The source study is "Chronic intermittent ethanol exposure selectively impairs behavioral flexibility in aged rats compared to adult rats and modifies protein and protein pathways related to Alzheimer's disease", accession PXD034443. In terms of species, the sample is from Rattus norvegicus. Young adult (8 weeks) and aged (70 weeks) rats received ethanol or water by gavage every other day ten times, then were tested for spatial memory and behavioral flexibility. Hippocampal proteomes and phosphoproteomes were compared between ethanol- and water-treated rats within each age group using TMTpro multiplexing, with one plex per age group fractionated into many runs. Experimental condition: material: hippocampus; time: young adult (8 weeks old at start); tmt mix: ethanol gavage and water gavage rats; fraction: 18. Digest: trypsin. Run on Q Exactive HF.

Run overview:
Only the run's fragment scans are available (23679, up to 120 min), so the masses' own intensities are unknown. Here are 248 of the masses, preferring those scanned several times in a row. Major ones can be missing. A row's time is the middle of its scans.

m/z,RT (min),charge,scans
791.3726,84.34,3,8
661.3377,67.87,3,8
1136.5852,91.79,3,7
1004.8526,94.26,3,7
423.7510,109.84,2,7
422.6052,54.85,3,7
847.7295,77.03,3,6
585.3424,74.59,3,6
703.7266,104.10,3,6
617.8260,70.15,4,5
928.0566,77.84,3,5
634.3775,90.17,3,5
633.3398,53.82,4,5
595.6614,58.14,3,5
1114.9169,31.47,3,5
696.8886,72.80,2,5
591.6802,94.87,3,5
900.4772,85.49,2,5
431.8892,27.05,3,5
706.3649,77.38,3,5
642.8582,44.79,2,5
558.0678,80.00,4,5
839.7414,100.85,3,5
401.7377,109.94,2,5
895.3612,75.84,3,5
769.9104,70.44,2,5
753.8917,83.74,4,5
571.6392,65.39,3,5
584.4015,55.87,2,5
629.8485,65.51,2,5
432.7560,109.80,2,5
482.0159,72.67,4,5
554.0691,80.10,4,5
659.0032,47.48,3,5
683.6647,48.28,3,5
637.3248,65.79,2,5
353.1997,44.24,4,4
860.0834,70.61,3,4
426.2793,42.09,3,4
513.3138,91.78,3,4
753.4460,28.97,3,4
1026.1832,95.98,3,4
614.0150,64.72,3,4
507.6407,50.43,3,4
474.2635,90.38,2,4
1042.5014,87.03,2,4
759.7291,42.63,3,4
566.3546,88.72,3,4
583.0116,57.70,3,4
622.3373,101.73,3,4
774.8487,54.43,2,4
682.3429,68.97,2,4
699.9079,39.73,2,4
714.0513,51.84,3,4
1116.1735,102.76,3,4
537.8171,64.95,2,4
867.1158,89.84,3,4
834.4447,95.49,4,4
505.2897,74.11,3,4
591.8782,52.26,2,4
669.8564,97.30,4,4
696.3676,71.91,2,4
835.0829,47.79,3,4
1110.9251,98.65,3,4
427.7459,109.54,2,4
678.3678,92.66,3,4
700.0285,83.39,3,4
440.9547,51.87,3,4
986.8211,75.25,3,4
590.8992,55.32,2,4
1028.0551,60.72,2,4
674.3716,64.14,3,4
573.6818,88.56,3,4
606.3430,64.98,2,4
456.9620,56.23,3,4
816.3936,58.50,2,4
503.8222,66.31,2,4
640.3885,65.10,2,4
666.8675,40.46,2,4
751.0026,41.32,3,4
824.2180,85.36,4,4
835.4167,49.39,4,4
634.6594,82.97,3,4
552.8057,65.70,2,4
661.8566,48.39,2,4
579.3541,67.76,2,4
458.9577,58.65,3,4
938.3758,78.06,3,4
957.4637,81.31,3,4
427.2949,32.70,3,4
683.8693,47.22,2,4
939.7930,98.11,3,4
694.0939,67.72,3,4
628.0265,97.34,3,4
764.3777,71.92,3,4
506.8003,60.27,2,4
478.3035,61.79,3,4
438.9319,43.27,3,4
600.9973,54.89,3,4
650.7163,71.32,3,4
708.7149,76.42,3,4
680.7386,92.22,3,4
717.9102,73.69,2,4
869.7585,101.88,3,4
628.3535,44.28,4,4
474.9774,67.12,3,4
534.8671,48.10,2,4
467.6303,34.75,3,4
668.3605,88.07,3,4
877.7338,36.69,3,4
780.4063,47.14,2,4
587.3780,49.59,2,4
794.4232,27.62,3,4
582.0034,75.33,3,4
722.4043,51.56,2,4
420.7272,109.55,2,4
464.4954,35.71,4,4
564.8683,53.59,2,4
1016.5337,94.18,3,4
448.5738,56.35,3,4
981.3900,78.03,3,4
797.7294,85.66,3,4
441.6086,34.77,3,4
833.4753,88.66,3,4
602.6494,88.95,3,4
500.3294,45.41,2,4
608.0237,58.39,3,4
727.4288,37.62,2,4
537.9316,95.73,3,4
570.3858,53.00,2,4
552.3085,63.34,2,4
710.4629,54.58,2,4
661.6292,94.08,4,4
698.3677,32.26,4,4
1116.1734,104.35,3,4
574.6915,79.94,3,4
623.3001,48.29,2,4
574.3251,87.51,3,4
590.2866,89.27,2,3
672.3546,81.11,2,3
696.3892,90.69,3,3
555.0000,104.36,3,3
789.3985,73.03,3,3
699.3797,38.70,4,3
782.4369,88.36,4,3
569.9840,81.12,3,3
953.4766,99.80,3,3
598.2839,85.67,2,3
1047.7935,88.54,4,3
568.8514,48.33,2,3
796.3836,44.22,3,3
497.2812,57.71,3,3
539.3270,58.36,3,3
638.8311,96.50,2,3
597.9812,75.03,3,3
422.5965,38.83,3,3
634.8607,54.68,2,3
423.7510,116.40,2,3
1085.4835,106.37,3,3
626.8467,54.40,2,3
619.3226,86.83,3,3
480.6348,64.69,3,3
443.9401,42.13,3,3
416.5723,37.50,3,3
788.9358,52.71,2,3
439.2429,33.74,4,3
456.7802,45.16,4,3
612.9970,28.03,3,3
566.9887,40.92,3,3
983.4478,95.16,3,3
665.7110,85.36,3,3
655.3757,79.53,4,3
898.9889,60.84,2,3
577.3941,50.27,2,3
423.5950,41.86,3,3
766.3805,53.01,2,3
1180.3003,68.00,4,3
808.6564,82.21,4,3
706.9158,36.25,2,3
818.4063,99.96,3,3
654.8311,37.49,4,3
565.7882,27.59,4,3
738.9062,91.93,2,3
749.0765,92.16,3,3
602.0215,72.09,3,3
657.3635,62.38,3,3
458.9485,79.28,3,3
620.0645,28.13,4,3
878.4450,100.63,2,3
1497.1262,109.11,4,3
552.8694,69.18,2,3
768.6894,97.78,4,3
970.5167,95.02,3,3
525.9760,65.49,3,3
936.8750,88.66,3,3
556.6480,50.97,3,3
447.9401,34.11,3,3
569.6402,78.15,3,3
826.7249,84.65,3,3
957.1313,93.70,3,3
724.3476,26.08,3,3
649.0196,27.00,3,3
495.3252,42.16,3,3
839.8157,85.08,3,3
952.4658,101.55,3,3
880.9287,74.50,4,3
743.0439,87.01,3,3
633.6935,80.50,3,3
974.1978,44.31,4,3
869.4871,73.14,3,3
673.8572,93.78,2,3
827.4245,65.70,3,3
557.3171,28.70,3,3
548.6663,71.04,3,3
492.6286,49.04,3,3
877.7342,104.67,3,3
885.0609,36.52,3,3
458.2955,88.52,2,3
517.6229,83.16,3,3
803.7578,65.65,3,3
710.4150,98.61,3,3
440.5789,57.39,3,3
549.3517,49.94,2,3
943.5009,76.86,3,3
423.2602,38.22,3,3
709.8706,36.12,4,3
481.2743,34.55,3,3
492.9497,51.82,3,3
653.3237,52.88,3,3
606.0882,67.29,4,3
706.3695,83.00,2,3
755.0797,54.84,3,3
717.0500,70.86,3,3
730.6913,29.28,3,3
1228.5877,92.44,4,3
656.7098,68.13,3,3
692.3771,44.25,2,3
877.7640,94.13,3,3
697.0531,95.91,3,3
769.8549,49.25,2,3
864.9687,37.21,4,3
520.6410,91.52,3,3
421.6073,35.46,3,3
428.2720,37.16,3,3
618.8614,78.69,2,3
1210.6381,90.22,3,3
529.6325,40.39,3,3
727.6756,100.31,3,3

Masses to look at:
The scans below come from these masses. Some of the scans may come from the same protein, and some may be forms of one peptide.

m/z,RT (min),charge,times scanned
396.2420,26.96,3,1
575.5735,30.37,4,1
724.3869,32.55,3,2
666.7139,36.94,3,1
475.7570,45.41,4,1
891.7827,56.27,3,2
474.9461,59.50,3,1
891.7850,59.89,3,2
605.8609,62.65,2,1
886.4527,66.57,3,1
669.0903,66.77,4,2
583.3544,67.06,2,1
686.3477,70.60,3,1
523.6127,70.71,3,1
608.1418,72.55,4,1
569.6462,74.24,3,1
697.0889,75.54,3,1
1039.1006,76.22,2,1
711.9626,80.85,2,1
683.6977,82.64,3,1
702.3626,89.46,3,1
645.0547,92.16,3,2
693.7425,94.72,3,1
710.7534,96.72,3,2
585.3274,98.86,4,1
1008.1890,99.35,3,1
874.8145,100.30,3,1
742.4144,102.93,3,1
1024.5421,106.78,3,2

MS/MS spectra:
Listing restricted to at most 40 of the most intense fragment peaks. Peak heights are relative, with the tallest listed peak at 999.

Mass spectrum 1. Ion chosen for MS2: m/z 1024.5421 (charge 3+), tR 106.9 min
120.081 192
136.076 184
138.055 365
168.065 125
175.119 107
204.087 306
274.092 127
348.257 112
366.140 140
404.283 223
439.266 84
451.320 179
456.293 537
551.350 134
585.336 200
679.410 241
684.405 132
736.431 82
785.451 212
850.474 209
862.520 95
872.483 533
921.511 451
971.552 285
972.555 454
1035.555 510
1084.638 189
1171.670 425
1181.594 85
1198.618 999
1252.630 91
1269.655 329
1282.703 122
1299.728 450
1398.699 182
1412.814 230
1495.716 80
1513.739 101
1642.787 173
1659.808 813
First choice: (+304.21)-VFQGNANYAENFIQSIVSTVEPALR - 0.99
Marked peaks: {"F immonium": 120.081, "Y immonium": 136.076, "y1": 175.119, "b1": 404.283, "y4-17": 439.266, "y4": 456.293, "b2": 551.350, "y5": 585.336, "b3": 679.410, "y6": 684.405, "b4": 736.431, "y7": 785.451, "b5": 850.474, "y8": 872.483, "b6": 921.511, "y9": 971.552, "b7": 1035.555, "y10": 1084.638, "y11": 1171.670, "b8-17": 1181.594, "b8": 1198.618, "b9-17": 1252.630, "b9": 1269.655, "y12-17": 1282.703, "y12": 1299.728, "b10": 1398.699, "y13": 1412.814, "b11-17": 1495.716, "b12-17": 1642.787, "b12": 1659.808}

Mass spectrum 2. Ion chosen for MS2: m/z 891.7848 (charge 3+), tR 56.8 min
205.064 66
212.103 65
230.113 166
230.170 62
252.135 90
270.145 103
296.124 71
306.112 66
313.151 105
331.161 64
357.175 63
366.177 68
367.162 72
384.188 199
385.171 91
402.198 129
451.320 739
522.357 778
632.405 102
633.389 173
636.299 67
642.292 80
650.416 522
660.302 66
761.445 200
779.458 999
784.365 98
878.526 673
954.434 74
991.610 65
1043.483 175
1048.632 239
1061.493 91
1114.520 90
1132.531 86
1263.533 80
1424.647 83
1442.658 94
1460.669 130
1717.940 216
First choice: QTTAPATMSTAASGTTM(+15.99)GLVEQAK(+304.21) - 0.99
Marked peaks: {"int(M(+15.99)G)": 205.064, "b2-18": 212.103, "b2": 230.113, "int(TAP-18)": 252.135, "int(TAP)": 270.145, "int(TM(+15.99)G)": 306.112, "b3-18": 313.151, "b3": 331.161, "int(VEQ)": 357.175, "b4-18": 384.188, "b4-17": 385.171, "b4": 402.198, "y1": 451.320, "y2": 522.357, "y3-18": 632.405, "y3-17": 633.389, "y3": 650.416, "y4-18": 761.445, "y4": 779.458, "b8-18": 784.365, "y5": 878.526, "y6": 991.610, "b11-18": 1043.483, "y7": 1048.632, "b11": 1061.493, "b12-18": 1114.520, "b12": 1132.531, "b16-18": 1460.669}

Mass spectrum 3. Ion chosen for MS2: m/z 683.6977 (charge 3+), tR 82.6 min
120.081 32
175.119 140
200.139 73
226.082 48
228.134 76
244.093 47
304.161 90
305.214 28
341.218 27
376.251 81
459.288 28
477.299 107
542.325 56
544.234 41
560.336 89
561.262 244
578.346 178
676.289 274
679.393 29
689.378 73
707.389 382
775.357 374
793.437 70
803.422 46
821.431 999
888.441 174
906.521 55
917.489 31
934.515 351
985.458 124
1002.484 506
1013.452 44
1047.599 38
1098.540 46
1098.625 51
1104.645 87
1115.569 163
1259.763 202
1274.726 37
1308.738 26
First choice: (+304.21)-ATTENLLNLVDQEER - 0.99
Marked peaks: {"y1": 175.119, "int(NL-28)": 200.139, "int(EN-18)": 226.082, "int(NL)": 228.134, "int(EN)": 244.093, "y2": 304.161, "intact tag": 305.214, "int(NLL)": 341.218, "b1": 376.251, "b2-18": 459.288, "b2": 477.299, "y4-17": 544.234, "b3-18": 560.336, "y4": 561.262, "b3": 578.346, "y5": 676.289, "a4": 679.393, "b4-18": 689.378, "b4": 707.389, "y6": 775.357, "a5": 793.437, "b5-18": 803.422, "b5": 821.431, "y7": 888.441, "a6": 906.521, "b6-17": 917.489, "b6": 934.515, "y8-17": 985.458, "y8": 1002.484, "b7": 1047.599, "y9-17": 1098.540, "y9": 1115.569, "b9": 1274.726}

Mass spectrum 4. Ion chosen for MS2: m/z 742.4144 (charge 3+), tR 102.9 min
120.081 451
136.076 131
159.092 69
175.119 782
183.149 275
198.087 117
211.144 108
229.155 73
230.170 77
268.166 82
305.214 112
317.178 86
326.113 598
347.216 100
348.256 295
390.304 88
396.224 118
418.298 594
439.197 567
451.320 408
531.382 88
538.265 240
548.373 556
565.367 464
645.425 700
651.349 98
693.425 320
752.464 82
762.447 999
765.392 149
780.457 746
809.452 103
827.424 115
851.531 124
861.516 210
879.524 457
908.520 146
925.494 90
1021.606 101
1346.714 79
First choice: unassigned

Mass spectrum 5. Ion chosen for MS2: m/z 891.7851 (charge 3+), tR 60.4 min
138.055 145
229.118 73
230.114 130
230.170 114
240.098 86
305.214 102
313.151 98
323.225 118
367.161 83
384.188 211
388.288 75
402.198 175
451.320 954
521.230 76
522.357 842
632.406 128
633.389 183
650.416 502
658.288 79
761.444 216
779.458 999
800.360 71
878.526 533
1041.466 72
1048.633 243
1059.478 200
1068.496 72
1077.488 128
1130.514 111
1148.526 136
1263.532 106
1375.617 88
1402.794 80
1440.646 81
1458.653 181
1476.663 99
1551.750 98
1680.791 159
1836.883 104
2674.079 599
The same precursor as scan 2, but 4 min later. A modification may sit on another residue here, which would move the fragments between the two sites. Shared peaks include scan 2's b2, b4, y1, y2, y3, y4, y5 and y7.
First choice: QTTAPATM(+15.99)STAASGTTMGLVEQAK(+304.21) - 0.75; alternatively QTTAP(+15.99)ATMSTAASGTTMGLVEQAK(+304.21) - 0.15
These differ only in where the modification sits.
Marked peaks for the first candidate: {"int(VE)": 229.118, "b2": 230.114, "intact tag": 305.214, "b3-18": 313.151, "b4-18": 384.188, "b4": 402.198, "y1": 451.320, "y2": 522.357, "y3-18": 632.406, "y3-17": 633.389, "y3": 650.416, "y4-18": 761.444, "y4": 779.458, "b8-18": 800.360, "y5": 878.526, "y7": 1048.633, "b11-18": 1059.478, "b11": 1077.488, "b12-18": 1130.514, "b12": 1148.526, "b15-18": 1375.617, "b16-18": 1476.663}

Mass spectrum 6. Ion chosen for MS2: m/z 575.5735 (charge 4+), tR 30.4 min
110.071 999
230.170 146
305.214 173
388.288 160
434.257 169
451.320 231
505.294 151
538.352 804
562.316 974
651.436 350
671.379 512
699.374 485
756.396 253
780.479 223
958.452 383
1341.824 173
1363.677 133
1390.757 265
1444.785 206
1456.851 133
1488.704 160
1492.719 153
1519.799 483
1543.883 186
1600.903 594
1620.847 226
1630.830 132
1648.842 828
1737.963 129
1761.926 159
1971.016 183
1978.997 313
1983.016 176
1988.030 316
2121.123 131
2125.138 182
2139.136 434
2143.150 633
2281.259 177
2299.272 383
First choice: (+304.21)-EAGHGSDK(+304.21)EEISK(+304.21) - 0.99
Marked peaks: {"H immonium": 110.071, "intact tag": 305.214, "b1": 434.257, "y1": 451.320, "b2": 505.294, "y2": 538.352, "b3": 562.316, "y3": 651.436, "a4": 671.379, "b4": 699.374, "b5": 756.396, "y4": 780.479, "b7": 958.452, "y6": 1341.824, "b8": 1390.757, "y7": 1456.851, "b9": 1519.799, "y8": 1543.883, "y9": 1600.903, "a10": 1620.847, "b10-18": 1630.830, "b10": 1648.842, "y10": 1737.963, "b11": 1761.926, "prec": 2299.272}

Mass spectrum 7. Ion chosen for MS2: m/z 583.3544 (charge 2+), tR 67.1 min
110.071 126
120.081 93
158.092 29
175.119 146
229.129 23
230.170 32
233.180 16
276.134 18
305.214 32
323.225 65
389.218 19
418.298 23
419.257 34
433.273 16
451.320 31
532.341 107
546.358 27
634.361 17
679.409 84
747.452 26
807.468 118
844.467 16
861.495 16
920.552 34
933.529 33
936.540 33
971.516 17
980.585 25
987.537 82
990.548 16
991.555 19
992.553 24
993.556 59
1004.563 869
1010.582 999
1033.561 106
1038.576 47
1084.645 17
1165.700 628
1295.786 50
First choice: (+304.21)-NLFQLAR - 0.99
Marked peaks: {"F immonium": 120.081, "y1-17": 158.092, "y1": 175.119, "y2-17": 229.129, "intact tag": 305.214, "b1": 419.257, "b2": 532.341, "y5": 634.361, "b3": 679.409, "y6": 747.452, "b4": 807.468, "b5": 920.552, "prec": 1165.700}

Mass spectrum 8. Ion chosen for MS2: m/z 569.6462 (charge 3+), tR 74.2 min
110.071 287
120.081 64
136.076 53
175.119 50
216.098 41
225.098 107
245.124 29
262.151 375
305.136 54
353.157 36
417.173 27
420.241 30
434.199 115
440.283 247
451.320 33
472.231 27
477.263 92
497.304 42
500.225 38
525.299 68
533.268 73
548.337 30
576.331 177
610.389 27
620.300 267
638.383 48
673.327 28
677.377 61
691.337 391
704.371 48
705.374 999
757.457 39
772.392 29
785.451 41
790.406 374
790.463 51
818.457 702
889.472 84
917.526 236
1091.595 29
First choice: (+304.21)-DGVELVVASVGDSR - 0.99
Marked peaks: {"y1": 175.119, "y2-17": 245.124, "y2": 262.151, "y4-17": 417.173, "b1": 420.241, "y4": 434.199, "b2": 477.263, "y5": 533.268, "a3": 548.337, "b3": 576.331, "y6": 620.300, "y7-18": 673.327, "a4": 677.377, "y7": 691.337, "b4": 705.374, "y8-18": 772.392, "y8": 790.406, "a5": 790.463, "b5": 818.457, "y9": 889.472, "b6": 917.526}

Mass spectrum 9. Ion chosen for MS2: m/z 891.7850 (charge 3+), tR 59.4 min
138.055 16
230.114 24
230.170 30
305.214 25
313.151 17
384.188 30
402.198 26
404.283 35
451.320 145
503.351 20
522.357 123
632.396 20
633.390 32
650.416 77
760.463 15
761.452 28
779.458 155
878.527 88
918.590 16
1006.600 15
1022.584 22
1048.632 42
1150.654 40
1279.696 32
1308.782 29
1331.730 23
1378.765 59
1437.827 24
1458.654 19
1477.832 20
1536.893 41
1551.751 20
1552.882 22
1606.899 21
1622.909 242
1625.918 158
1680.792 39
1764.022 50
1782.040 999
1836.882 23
The same precursor as scan 2, but 3 min later. A modification may sit on another residue here, which would move the fragments between the two sites. Shared peaks include that scan's b2, b4, y1, y2, y3, y4, y5 and y7.
First choice: QTTAPATM(+15.99)STAASGTTMGLVEQAK(+304.21) - 0.55; alternatively QTTAPATMSTAASGTTM(+15.99)GLVEQAK(+304.21) - 0.30; alternatively QTTAP(+15.99)ATMSTAASGTTMGLVEQAK(+304.21) - 0.05
These differ only in where the modification sits.
Marked peaks for the first candidate: {"b2": 230.114, "intact tag": 305.214, "b3-18": 313.151, "b4-18": 384.188, "b4": 402.198, "y1": 451.320, "y2": 522.357, "y3-17": 633.390, "y3": 650.416, "y4-18": 761.452, "y4": 779.458, "y5": 878.527, "y7": 1048.632}

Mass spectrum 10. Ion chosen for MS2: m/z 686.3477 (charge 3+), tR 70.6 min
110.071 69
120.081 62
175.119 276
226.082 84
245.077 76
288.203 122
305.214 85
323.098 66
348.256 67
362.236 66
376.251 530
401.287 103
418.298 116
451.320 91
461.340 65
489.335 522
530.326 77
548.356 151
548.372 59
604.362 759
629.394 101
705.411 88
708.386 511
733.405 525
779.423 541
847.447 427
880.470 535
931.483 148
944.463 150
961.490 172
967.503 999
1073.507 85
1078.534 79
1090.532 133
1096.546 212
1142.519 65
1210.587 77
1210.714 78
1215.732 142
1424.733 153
First choice: (+304.21)-AIDENNESTAC(+57.02)FLIR - 0.99
Marked peaks: {"F immonium": 120.081, "y1": 175.119, "int(DE)": 245.077, "y2": 288.203, "intact tag": 305.214, "a1": 348.256, "b1": 376.251, "y3": 401.287, "a2": 461.340, "b2": 489.335, "y4": 548.356, "b3": 604.362, "a4": 705.411, "y5": 708.386, "b4": 733.405, "y6": 779.423, "b5": 847.447, "y7": 880.470, "b6-17": 944.463, "b6": 961.490, "y8": 967.503, "b7-17": 1073.507, "y9-18": 1078.534, "b7": 1090.532, "y9": 1096.546, "y10": 1210.587}

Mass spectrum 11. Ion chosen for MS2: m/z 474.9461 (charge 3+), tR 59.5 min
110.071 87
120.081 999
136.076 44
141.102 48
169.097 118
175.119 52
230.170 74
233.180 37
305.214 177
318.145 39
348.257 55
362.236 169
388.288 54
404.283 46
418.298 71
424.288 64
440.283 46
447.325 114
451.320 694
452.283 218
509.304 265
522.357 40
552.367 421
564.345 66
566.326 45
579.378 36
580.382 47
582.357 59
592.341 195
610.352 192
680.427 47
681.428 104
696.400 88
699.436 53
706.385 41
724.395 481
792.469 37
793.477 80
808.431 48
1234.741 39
First choice: (+304.21)-FGTNFTK(+304.21) - 0.99
Marked peaks: {"F immonium": 120.081, "intact tag": 305.214, "a1": 424.288, "y1": 451.320, "b1": 452.283, "b2": 509.304, "y2": 552.367, "a3": 582.357, "b3-18": 592.341, "b3": 610.352, "y3-18": 681.428, "a4": 696.400, "y3": 699.436, "b4-18": 706.385, "b4": 724.395}

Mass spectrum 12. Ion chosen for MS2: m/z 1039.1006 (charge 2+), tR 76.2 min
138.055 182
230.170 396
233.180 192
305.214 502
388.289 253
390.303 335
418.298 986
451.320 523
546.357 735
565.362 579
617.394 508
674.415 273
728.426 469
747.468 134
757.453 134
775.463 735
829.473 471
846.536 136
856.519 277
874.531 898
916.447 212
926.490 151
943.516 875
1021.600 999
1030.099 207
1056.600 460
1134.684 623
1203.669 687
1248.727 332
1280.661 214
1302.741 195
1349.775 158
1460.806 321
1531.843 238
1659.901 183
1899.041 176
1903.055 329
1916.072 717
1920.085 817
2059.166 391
First choice: (+304.21)-LQAGTVFINTYNK(+304.21) - 0.99
Marked peaks: {"intact tag": 305.214, "a1": 390.303, "b1": 418.298, "y1": 451.320, "b2": 546.357, "y2": 565.362, "b3": 617.394, "b4": 674.415, "y3": 728.426, "a5": 747.468, "b5-18": 757.453, "b5": 775.463, "y4": 829.473, "a6": 846.536, "b6-18": 856.519, "b6": 874.531, "y5-17": 926.490, "y5": 943.516, "b7": 1021.600, "prec-18^2+": 1030.099, "y6": 1056.600, "b8": 1134.684, "y7": 1203.669, "b9": 1248.727, "y8": 1302.741, "b10": 1349.775, "y10": 1460.806, "y11": 1531.843, "y12": 1659.901}

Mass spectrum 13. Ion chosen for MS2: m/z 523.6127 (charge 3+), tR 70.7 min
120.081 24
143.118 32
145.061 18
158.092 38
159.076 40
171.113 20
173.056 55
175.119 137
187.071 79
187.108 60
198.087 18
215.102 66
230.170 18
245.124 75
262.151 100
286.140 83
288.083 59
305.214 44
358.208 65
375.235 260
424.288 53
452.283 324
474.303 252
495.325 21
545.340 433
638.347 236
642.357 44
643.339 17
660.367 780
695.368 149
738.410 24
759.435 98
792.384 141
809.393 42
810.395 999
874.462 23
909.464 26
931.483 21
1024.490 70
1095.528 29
First choice: (+304.21)-FADGDVDAVLSR - 0.99
Marked peaks: {"F immonium": 120.081, "int(AV-28)": 143.118, "int(DG-28)": 145.061, "y1-17": 158.092, "int(AD-28)": 159.076, "int(AV)": 171.113, "int(DG)": 173.056, "y1": 175.119, "int(AD)": 187.071, "int(DV-28)": 187.108, "int(DV)": 215.102, "y2-17": 245.124, "y2": 262.151, "int(VDA)": 286.140, "int(DGD)": 288.083, "intact tag": 305.214, "y3-17": 358.208, "y3": 375.235, "a1": 424.288, "b1": 452.283, "y4": 474.303, "a2": 495.325, "y5": 545.340, "b3": 638.347, "y6-18": 642.357, "y6-17": 643.339, "y6": 660.367, "b4": 695.368, "y7": 759.435, "b5-18": 792.384, "b5": 810.395, "y8": 874.462, "b6": 909.464, "y9": 931.483, "b7": 1024.490, "b8": 1095.528}

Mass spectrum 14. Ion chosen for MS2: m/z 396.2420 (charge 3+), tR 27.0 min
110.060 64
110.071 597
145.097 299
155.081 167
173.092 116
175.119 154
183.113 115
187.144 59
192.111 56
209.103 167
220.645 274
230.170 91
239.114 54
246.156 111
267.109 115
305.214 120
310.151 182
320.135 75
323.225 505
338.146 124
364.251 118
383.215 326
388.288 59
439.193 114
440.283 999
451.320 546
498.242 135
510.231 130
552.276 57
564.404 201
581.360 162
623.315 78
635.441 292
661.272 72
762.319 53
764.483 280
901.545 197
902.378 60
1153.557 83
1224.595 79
First choice: ITAHEALK(+304.21) - 0.99
Marked peaks: {"H immonium": 110.071, "a2": 187.144, "intact tag": 305.214, "int(TAH)": 310.151, "int(AHE-18)": 320.135, "int(AHE)": 338.146, "int(TAHE)": 439.193, "y1": 451.320, "b5": 552.276, "y2": 564.404, "b6": 623.315, "y3": 635.441, "y4": 764.483, "y5": 901.545}

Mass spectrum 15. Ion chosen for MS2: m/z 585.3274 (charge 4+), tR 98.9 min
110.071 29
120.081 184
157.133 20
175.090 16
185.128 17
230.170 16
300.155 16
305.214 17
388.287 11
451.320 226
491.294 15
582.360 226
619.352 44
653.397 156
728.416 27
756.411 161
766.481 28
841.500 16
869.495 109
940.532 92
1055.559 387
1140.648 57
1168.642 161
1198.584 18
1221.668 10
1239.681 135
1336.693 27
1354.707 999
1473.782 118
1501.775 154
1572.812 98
First choice: (+304.21)-WQHLADLADFALAMK(+304.21) - 0.99
Marked peaks: {"H immonium": 110.071, "F immonium": 120.081, "int(LA-28)": 157.133, "int(LA)": 185.128, "int(LAD)": 300.155, "intact tag": 305.214, "y1": 451.320, "b1": 491.294, "y2": 582.360, "b2": 619.352, "y3": 653.397, "a3": 728.416, "b3": 756.411, "y4": 766.481, "a4": 841.500, "b4": 869.495, "b5": 940.532, "b6": 1055.559, "a7": 1140.648, "b7": 1168.642, "b8-18": 1221.668, "b8": 1239.681, "b9-18": 1336.693, "b9": 1354.707, "a10": 1473.782, "b10": 1501.775, "b11": 1572.812}

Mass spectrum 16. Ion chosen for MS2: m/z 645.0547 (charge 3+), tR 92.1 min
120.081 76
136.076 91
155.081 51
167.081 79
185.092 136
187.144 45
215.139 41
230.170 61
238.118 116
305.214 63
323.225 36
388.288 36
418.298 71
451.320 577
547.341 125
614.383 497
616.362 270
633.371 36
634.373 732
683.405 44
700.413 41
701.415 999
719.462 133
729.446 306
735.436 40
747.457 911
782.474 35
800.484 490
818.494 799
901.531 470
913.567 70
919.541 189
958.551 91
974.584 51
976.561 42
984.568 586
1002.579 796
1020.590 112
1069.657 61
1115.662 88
First choice: (+304.21)-LESIATTLVSYK(+304.21) - 0.99
Marked peaks: {"Y immonium": 136.076, "int(TL-28)": 187.144, "int(TL)": 215.139, "intact tag": 305.214, "b1": 418.298, "y1": 451.320, "b2": 547.341, "y2": 614.383, "b3-18": 616.362, "b3": 634.373, "y3-18": 683.405, "y3": 701.415, "a4": 719.462, "b4-18": 729.446, "b4": 747.457, "y4-18": 782.474, "y4": 800.484, "b5": 818.494, "b6-18": 901.531, "y5": 913.567, "b6": 919.541, "b7-18": 1002.579, "b7": 1020.590, "y7": 1115.662}

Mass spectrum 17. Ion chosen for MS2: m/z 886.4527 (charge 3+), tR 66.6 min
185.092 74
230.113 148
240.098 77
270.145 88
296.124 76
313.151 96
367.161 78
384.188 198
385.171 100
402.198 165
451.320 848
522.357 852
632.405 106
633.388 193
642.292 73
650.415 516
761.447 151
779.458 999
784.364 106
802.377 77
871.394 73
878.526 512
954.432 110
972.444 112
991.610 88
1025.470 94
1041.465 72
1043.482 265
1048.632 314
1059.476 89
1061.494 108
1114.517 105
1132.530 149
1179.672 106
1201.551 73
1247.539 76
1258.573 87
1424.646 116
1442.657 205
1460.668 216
Compared with scan 2, this peptide measures about 16.00 Da lighter. The peaks in common include that scan's b12, y1, y2, y3, y4, y5, y6 and y7.
First choice: QTTAPATMSTAASGTTMGLVEQAK(+304.21) - 0.99
Marked peaks: {"b2": 230.113, "int(TAP)": 270.145, "b3-18": 313.151, "b4-18": 384.188, "b4-17": 385.171, "b4": 402.198, "y1": 451.320, "y2": 522.357, "y3-18": 632.405, "y3-17": 633.388, "y3": 650.415, "y4-18": 761.447, "y4": 779.458, "b8-18": 784.364, "b8": 802.377, "b9-18": 871.394, "y5": 878.526, "b10-18": 972.444, "y6": 991.610, "b11-18": 1043.482, "y7": 1048.632, "b11": 1061.494, "b12-18": 1114.517, "b12": 1132.530, "y8": 1179.672, "b13-18": 1201.551, "b14-18": 1258.573, "b16-18": 1460.668}

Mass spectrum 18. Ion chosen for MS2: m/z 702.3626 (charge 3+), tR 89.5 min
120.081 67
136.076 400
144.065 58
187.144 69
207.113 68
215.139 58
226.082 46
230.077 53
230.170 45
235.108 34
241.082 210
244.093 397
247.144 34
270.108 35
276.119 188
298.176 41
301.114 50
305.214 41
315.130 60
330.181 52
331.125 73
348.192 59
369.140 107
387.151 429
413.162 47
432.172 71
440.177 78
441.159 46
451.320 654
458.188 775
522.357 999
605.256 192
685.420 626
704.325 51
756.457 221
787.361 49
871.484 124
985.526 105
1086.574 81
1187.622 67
First choice: (+42.01)-TDQAFVTLTTNDAYAK(+304.21) - 0.99
Marked peaks: {"F immonium": 120.081, "Y immonium": 136.076, "b1": 144.065, "int(TL-28)": 187.144, "int(AY-28)": 207.113, "int(TL)": 215.139, "int(ND)": 230.077, "int(AY)": 235.108, "b2-18": 241.082, "int(DQ)": 244.093, "int(FV)": 247.144, "int(NDA)": 301.114, "intact tag": 305.214, "int(DQA)": 315.130, "int(FVT-18)": 330.181, "int(TND)": 331.125, "int(FVT)": 348.192, "b3-18": 369.140, "b3": 387.151, "int(TTND)": 432.172, "b4-18": 440.177, "b4-17": 441.159, "y1": 451.320, "b4": 458.188, "y2": 522.357, "b5": 605.256, "y3": 685.420, "b6": 704.325, "y4": 756.457, "b7-18": 787.361, "y5": 871.484, "y6": 985.526, "y7": 1086.574, "y8": 1187.622}

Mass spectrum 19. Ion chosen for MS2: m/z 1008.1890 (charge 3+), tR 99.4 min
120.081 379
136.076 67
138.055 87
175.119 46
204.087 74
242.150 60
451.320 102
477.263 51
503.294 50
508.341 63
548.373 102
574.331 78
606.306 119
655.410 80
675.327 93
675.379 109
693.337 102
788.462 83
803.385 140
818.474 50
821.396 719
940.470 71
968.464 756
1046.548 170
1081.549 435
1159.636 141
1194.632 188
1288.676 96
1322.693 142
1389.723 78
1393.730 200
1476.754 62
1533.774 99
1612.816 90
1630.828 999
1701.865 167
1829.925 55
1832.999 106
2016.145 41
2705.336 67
First choice: no confident match

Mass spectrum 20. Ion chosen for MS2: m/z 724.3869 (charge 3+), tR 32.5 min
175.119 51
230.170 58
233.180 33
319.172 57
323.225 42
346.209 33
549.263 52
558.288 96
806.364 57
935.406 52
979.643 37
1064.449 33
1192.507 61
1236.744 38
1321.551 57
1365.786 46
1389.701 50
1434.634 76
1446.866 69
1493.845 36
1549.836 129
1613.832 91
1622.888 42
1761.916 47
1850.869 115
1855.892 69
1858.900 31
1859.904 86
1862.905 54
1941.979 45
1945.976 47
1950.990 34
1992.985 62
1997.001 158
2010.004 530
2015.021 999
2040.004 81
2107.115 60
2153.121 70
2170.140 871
First choice: (+304.21)-K(+304.21)LEQEEQETEGSR - 0.99
Marked peaks: {"y1": 175.119, "y3": 319.172, "y5": 549.263, "y7": 806.364, "y8": 935.406, "b3": 979.643, "y9": 1064.449, "y10": 1192.507, "b5": 1236.744, "y11": 1321.551, "b6": 1365.786, "y12": 1434.634, "b7": 1493.845, "b8": 1622.888}

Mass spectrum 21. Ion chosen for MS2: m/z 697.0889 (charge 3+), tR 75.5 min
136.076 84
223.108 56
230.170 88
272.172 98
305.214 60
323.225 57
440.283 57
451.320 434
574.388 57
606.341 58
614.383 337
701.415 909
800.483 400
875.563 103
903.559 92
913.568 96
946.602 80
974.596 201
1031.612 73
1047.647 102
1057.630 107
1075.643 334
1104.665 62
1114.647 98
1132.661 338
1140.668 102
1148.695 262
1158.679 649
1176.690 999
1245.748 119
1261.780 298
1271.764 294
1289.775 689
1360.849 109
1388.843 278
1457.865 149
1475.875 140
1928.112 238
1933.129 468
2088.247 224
Against scan 16, this peptide measures about 156.10 Da heavier. The peaks in common include that scan's y1, y2, y3, y4 and y5. Moved by the same mass: scan 16's b4 to 903.559 (b5 here), b5 to 974.596 (b6 here), b6 to 1075.643 (b7 here), b7 to 1176.690 (b8 here).
First choice: (+304.21)-RLESIATTLVSYK(+304.21) - 0.99
Marked peaks: {"Y immonium": 136.076, "intact tag": 305.214, "y1": 451.320, "y2": 614.383, "y3": 701.415, "y4": 800.483, "a5": 875.563, "b5": 903.559, "y5": 913.568, "a6": 946.602, "b6": 974.596, "a7": 1047.647, "b7-18": 1057.630, "b7": 1075.643, "a8": 1148.695, "b8-18": 1158.679, "b8": 1176.690, "a9": 1261.780, "b9-18": 1271.764, "b9": 1289.775, "a10": 1360.849, "b10": 1388.843, "b11-18": 1457.865, "b11": 1475.875}

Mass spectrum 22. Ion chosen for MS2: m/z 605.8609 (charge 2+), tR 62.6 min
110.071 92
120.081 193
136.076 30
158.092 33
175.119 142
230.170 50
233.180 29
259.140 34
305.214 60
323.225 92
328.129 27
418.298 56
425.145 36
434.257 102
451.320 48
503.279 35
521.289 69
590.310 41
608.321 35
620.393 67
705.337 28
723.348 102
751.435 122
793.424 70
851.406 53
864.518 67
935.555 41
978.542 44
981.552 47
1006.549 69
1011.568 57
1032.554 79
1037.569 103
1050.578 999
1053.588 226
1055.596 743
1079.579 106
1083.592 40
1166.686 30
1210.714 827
First choice: (+304.21)-LTTMLATR - 0.90
Marked peaks: {"y1-17": 158.092, "y1": 175.119, "y2-17": 259.140, "intact tag": 305.214, "b1": 418.298, "b3": 620.393, "b4": 751.435, "y7": 793.424, "b5": 864.518, "b6": 935.555, "prec": 1210.714}

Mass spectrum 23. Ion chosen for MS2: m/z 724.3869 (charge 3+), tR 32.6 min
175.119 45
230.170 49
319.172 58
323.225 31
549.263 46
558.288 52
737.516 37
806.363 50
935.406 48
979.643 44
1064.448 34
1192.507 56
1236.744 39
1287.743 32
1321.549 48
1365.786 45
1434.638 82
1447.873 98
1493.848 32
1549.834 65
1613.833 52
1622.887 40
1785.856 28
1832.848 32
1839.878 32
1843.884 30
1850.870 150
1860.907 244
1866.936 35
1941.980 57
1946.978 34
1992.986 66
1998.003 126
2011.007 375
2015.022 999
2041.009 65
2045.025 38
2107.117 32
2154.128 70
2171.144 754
Same precursor as scan 20 and at about the same time. The peaks in common include scan 20's y3, y5, y7, y8, y9, y10, y11 and y12.
First choice: (+304.21)-K(+304.21)LEQEEQETEGSR - 0.99
Marked peaks: {"y1": 175.119, "y3": 319.172, "y5": 549.263, "b1": 737.516, "y7": 806.363, "y8": 935.406, "b3": 979.643, "y9": 1064.448, "y10": 1192.507, "b5": 1236.744, "y11": 1321.549, "b6": 1365.786, "y12": 1434.638, "b7": 1493.848, "b8": 1622.887, "prec": 2171.144}

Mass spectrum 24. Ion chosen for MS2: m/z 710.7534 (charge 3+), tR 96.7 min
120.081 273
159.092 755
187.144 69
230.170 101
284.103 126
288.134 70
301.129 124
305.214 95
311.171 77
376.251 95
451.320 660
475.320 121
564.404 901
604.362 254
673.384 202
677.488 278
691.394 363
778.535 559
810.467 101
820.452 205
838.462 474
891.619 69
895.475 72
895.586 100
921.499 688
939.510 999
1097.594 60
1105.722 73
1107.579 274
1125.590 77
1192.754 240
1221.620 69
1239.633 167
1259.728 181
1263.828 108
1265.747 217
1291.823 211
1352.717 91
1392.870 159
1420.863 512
First choice: (+304.21)-AVESFTWNITILK(+304.21) - 0.99
Marked peaks: {"F immonium": 120.081, "W immonium": 159.092, "int(TW)": 288.134, "int(WN)": 301.129, "intact tag": 305.214, "b1": 376.251, "y1": 451.320, "b2": 475.320, "y2": 564.404, "b3": 604.362, "b4-18": 673.384, "y3": 677.488, "b4": 691.394, "y4": 778.535, "a5": 810.467, "b5-18": 820.452, "b5": 838.462, "y5": 891.619, "b6-18": 921.499, "b6": 939.510, "a7": 1097.594, "b7-18": 1107.579, "b7": 1125.590, "b8-18": 1221.620, "b8": 1239.633, "b9": 1352.717}

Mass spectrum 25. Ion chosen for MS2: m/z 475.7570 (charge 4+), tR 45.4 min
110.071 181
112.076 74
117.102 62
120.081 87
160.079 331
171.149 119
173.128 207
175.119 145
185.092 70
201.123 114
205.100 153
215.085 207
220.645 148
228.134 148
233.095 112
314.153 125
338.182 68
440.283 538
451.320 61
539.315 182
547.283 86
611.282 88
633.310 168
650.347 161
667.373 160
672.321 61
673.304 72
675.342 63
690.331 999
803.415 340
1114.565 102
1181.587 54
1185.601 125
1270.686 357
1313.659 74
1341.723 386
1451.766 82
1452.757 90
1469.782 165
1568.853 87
First choice: (+304.21)-MTVVQAYIGGTHYR - 0.90
Marked peaks: {"H immonium": 110.071, "y1": 175.119, "int(IGG)": 228.134, "y2": 338.182, "y5": 633.310, "y6-18": 672.321, "y6-17": 673.304, "y6": 690.331, "y7": 803.415}

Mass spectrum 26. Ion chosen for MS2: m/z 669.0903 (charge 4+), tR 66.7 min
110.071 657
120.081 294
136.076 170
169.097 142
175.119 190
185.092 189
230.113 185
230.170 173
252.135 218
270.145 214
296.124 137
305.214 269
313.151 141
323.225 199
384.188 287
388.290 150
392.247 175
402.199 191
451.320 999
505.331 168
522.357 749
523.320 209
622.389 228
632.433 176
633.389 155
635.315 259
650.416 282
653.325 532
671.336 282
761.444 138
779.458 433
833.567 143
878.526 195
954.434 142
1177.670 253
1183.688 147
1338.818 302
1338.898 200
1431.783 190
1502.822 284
Same neutral mass as scan 2, at another charge, but 10 min later. Shared peaks include that scan's b2, b4, y1, y2, y3, y4 and y5.
First choice: QTTAPATMSTAASGTTM(+15.99)GLVEQAK(+304.21) - 0.65; alternatively QTTAPATM(+15.99)STAASGTTMGLVEQAK(+304.21) - 0.25
These differ only in where the modification sits.
Marked peaks for the first candidate: {"int(AP)": 169.097, "b2": 230.113, "int(TAP-18)": 252.135, "int(TAP)": 270.145, "intact tag": 305.214, "b3-18": 313.151, "b4-18": 384.188, "b4": 402.199, "y1": 451.320, "y2-17": 505.331, "y2": 522.357, "y3-17": 633.389, "y3": 650.416, "b7-18": 653.325, "b7": 671.336, "y4-18": 761.444, "y4": 779.458, "y5": 878.526}

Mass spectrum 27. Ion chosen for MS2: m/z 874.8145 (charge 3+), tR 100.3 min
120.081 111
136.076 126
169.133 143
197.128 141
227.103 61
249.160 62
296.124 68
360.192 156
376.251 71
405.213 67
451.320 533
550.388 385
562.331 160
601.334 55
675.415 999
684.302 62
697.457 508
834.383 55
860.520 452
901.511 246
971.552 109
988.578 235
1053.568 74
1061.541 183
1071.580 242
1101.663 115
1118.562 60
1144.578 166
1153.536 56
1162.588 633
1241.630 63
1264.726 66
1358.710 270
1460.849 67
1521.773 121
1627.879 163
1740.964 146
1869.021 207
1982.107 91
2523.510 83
First choice: (+304.21)-AWLPEC(+57.02)TPVYIQYFVK(+304.21) - 0.99
Marked peaks: {"F immonium": 120.081, "Y immonium": 136.076, "int(PV-28)": 169.133, "int(PV)": 197.128, "int(PE)": 227.103, "int(PVY)": 360.192, "b1": 376.251, "int(YIQ)": 405.213, "y1": 451.320, "y2": 550.388, "b2": 562.331, "int(PVYIQ)": 601.334, "b3": 675.415, "int(PEC(+57.02)TPV)": 684.302, "y3": 697.457, "y4": 860.520, "b5": 901.511, "y5-17": 971.552, "y5": 988.578, "b6": 1061.541, "y6": 1101.663, "b7-18": 1144.578, "b7": 1162.588, "b8-18": 1241.630, "y7": 1264.726, "b9": 1358.710, "y9": 1460.849, "b10": 1521.773}

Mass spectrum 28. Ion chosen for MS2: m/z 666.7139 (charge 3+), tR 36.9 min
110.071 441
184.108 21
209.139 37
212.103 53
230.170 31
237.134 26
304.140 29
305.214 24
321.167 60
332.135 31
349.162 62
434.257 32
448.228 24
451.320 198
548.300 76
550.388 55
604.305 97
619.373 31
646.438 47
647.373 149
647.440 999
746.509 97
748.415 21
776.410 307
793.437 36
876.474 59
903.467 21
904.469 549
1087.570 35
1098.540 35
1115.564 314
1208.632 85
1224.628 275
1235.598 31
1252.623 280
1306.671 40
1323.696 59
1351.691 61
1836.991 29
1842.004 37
First choice: (+304.21)-ENVEQPNHVPVK(+304.21) - 0.99
Marked peaks: {"H immonium": 110.071, "int(PN-28)": 184.108, "int(HV-28)": 209.139, "int(PN)": 212.103, "int(HV)": 237.134, "intact tag": 305.214, "int(PNH)": 349.162, "b1": 434.257, "int(PNHV)": 448.228, "y1": 451.320, "b2": 548.300, "y2": 550.388, "a3": 619.373, "b3": 647.373, "y3": 647.440, "y4": 746.509, "a4": 748.415, "b4": 776.410, "a5": 876.474, "b5": 904.469, "a7": 1087.570, "b7-17": 1098.540, "b7": 1115.564, "a8": 1224.628, "b8-17": 1235.598, "b8": 1252.623, "a9": 1323.696, "b9": 1351.691}

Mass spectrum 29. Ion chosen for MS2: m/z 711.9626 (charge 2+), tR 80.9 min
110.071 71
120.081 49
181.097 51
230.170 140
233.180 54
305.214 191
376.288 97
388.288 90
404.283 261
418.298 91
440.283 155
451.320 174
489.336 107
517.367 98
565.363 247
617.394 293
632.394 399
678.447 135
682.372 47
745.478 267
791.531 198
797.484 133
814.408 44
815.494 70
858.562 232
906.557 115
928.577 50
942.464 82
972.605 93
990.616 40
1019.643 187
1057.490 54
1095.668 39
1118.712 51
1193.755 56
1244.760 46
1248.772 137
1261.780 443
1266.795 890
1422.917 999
First choice: (+304.21)-VLDLINK(+304.21) - 0.50; alternatively (+304.21)-VIDIINK(+304.21) - 0.50
Leucine and isoleucine cannot be told apart here.
Marked peaks for the first candidate: {"intact tag": 305.214, "a1": 376.288, "b1": 404.283, "y1": 451.320, "b2": 517.367, "y2": 565.363, "b3": 632.394, "y3": 678.447, "b4": 745.478, "y4": 791.531, "b5": 858.562, "y5": 906.557, "b6": 972.605, "y6": 1019.643, "prec": 1422.917}

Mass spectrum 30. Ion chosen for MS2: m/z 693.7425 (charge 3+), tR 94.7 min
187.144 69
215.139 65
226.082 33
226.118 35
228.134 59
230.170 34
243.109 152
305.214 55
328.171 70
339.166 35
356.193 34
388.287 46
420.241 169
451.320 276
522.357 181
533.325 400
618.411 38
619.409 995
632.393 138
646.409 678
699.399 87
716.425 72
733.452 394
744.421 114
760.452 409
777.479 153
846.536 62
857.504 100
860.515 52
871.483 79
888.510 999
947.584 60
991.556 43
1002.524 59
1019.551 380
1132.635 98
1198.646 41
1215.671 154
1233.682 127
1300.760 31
First choice: (+304.21)-N(+0.98)LINQMLTINPAK(+304.21) - 0.99
Marked peaks: {"int(LT-28)": 187.144, "int(LT)": 215.139, "int(IN)": 228.134, "int(NQ)": 243.109, "intact tag": 305.214, "int(INQ)": 356.193, "b1": 420.241, "y1": 451.320, "y2": 522.357, "b2": 533.325, "a3": 618.411, "y3": 619.409, "b3": 646.409, "y4-17": 716.425, "y4": 733.452, "b4": 760.452, "y5": 846.536, "a5": 860.515, "b5-17": 871.483, "b5": 888.510, "y6": 947.584, "a6": 991.556, "b6-17": 1002.524, "b6": 1019.551, "b7": 1132.635, "b8-18": 1215.671, "b8": 1233.682}

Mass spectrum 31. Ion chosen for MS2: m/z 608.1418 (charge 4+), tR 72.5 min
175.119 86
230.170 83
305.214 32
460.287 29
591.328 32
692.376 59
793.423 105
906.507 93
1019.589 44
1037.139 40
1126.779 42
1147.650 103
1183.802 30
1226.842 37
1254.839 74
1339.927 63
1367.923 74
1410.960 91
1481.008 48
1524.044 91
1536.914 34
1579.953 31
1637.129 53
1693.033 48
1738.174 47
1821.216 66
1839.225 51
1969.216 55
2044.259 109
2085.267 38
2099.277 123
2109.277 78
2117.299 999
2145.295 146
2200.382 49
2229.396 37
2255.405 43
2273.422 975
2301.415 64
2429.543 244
Relative to scan 22, the neutral mass is about 1218.83 Da heavier. Shared peaks include scan 22's y1 and y7. Shifted by that mass: that scan's b1 to 1637.129 (b7 here), b3 to 1839.225 (b9 here).
First choice: (+304.21)-K(+304.21)LK(+304.21)GAILTTMLATR - 0.99
Marked peaks: {"y1": 175.119, "intact tag": 305.214, "y4": 460.287, "y5": 591.328, "y6": 692.376, "y7": 793.423, "y8": 906.507, "y9": 1019.589, "y11": 1147.650, "b4": 1339.927, "b5": 1410.960, "b6": 1524.044, "y12": 1579.953, "b7": 1637.129, "y13": 1693.033, "b8": 1738.174, "b9-18": 1821.216, "b9": 1839.225, "prec": 2429.543}

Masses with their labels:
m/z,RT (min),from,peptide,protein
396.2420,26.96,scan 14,ITAHEALK(+304.21),Camk2b
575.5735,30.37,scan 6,(+304.21)-EAGHGSDK(+304.21)EEISK(+304.21),Atp2b4
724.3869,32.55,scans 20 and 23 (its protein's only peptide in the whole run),(+304.21)-K(+304.21)LEQEEQETEGSR,Calcb (rests on one peptide)
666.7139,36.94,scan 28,(+304.21)-ENVEQPNHVPVK(+304.21),Plcl2
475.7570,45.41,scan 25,(+304.21)-MTVVQAYIGGTHYR,Atp2b4
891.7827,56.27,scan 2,QTTAPATMSTAASGTTM(+15.99)GLVEQAK(+304.21),Camk2b
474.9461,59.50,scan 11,(+304.21)-FGTNFTK(+304.21),Txndc9
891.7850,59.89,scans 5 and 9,QTTAPATM(+15.99)STAASGTTMGLVEQAK(+304.21) (site uncertain),Camk2b
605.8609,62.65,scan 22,(+304.21)-LTTMLATR,Camk2b (or a close relative)
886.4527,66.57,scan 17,QTTAPATMSTAASGTTMGLVEQAK(+304.21),Camk2b
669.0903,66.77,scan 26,QTTAPATMSTAASGTTM(+15.99)GLVEQAK(+304.21) (site uncertain),Camk2b
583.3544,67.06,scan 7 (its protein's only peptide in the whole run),(+304.21)-NLFQLAR,Vps4b (rests on one peptide)
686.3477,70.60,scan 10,(+304.21)-AIDENNESTAC(+57.02)FLIR,Ankfy1
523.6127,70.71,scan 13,(+304.21)-FADGDVDAVLSR,Aldh1l1
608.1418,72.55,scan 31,(+304.21)-K(+304.21)LK(+304.21)GAILTTMLATR,Camk2b (or a close relative)
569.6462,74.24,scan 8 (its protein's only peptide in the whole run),(+304.21)-DGVELVVASVGDSR,Ppm1k (rests on one peptide)
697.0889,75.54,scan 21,(+304.21)-RLESIATTLVSYK(+304.21),Ankfy1
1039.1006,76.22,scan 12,(+304.21)-LQAGTVFINTYNK(+304.21),Aldh1l1
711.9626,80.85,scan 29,(+304.21)-VLDLINK(+304.21) (I or L uncertain),Plcl2
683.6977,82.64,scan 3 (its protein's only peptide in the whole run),(+304.21)-ATTENLLNLVDQEER,Tab3 (rests on one peptide)
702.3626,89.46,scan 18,(+42.01)-TDQAFVTLTTNDAYAK(+304.21),Gyg1
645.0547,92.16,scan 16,(+304.21)-LESIATTLVSYK(+304.21),Ankfy1
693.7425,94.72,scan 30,(+304.21)-N(+0.98)LINQMLTINPAK(+304.21),Camk2b (or a close relative)
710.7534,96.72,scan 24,(+304.21)-AVESFTWNITILK(+304.21),Plcl2
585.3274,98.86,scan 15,(+304.21)-WQHLADLADFALAMK(+304.21),Adcy3
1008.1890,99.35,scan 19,unassigned,-
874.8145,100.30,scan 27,(+304.21)-AWLPEC(+57.02)TPVYIQYFVK(+304.21),Atp2b4
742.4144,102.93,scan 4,unassigned,-
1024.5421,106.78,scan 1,(+304.21)-VFQGNANYAENFIQSIVSTVEPALR,Pgm1

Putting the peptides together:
- Scans 2, 5, 9, 14, 17, 22, 26, 30 and 31: 5 peptides of Calcium/calmodulin-dependent protein kinase type II subunit beta (Camk2b, P08413). These scans cover residues 247-259, 261-268, 299-312 and 319-342 of its 542 residues. 3 of the peptides could also come from a close relative.
- Scans 6, 25 and 27: 3 peptides of Plasma membrane calcium-transporting ATPase 4 (Atp2b4, Q64542). These scans cover residues 393-408, 475-488 and 1059-1071 of its 1203 residues.
- Scans 10, 16 and 21: 3 peptides of Ankyrin repeat and FYVE domain containing 1 (Ankfy1, A0A8I5Y6Q8). These scans cover residues 277-289 and 742-756 of its 1179 residues.
- Scans 12 and 13: 2 peptides of Cytosolic 10-formyltetrahydrofolate dehydrogenase (Aldh1l1, P28037). These scans cover residues 815-826 and 853-865 of its 902 residues.
- Scans 24, 28 and 29: 3 peptides of Phosphoinositide phospholipase C (Plcl2, F1M324). These scans cover residues 500-506, 600-611 and 1057-1069 of its 1128 residues.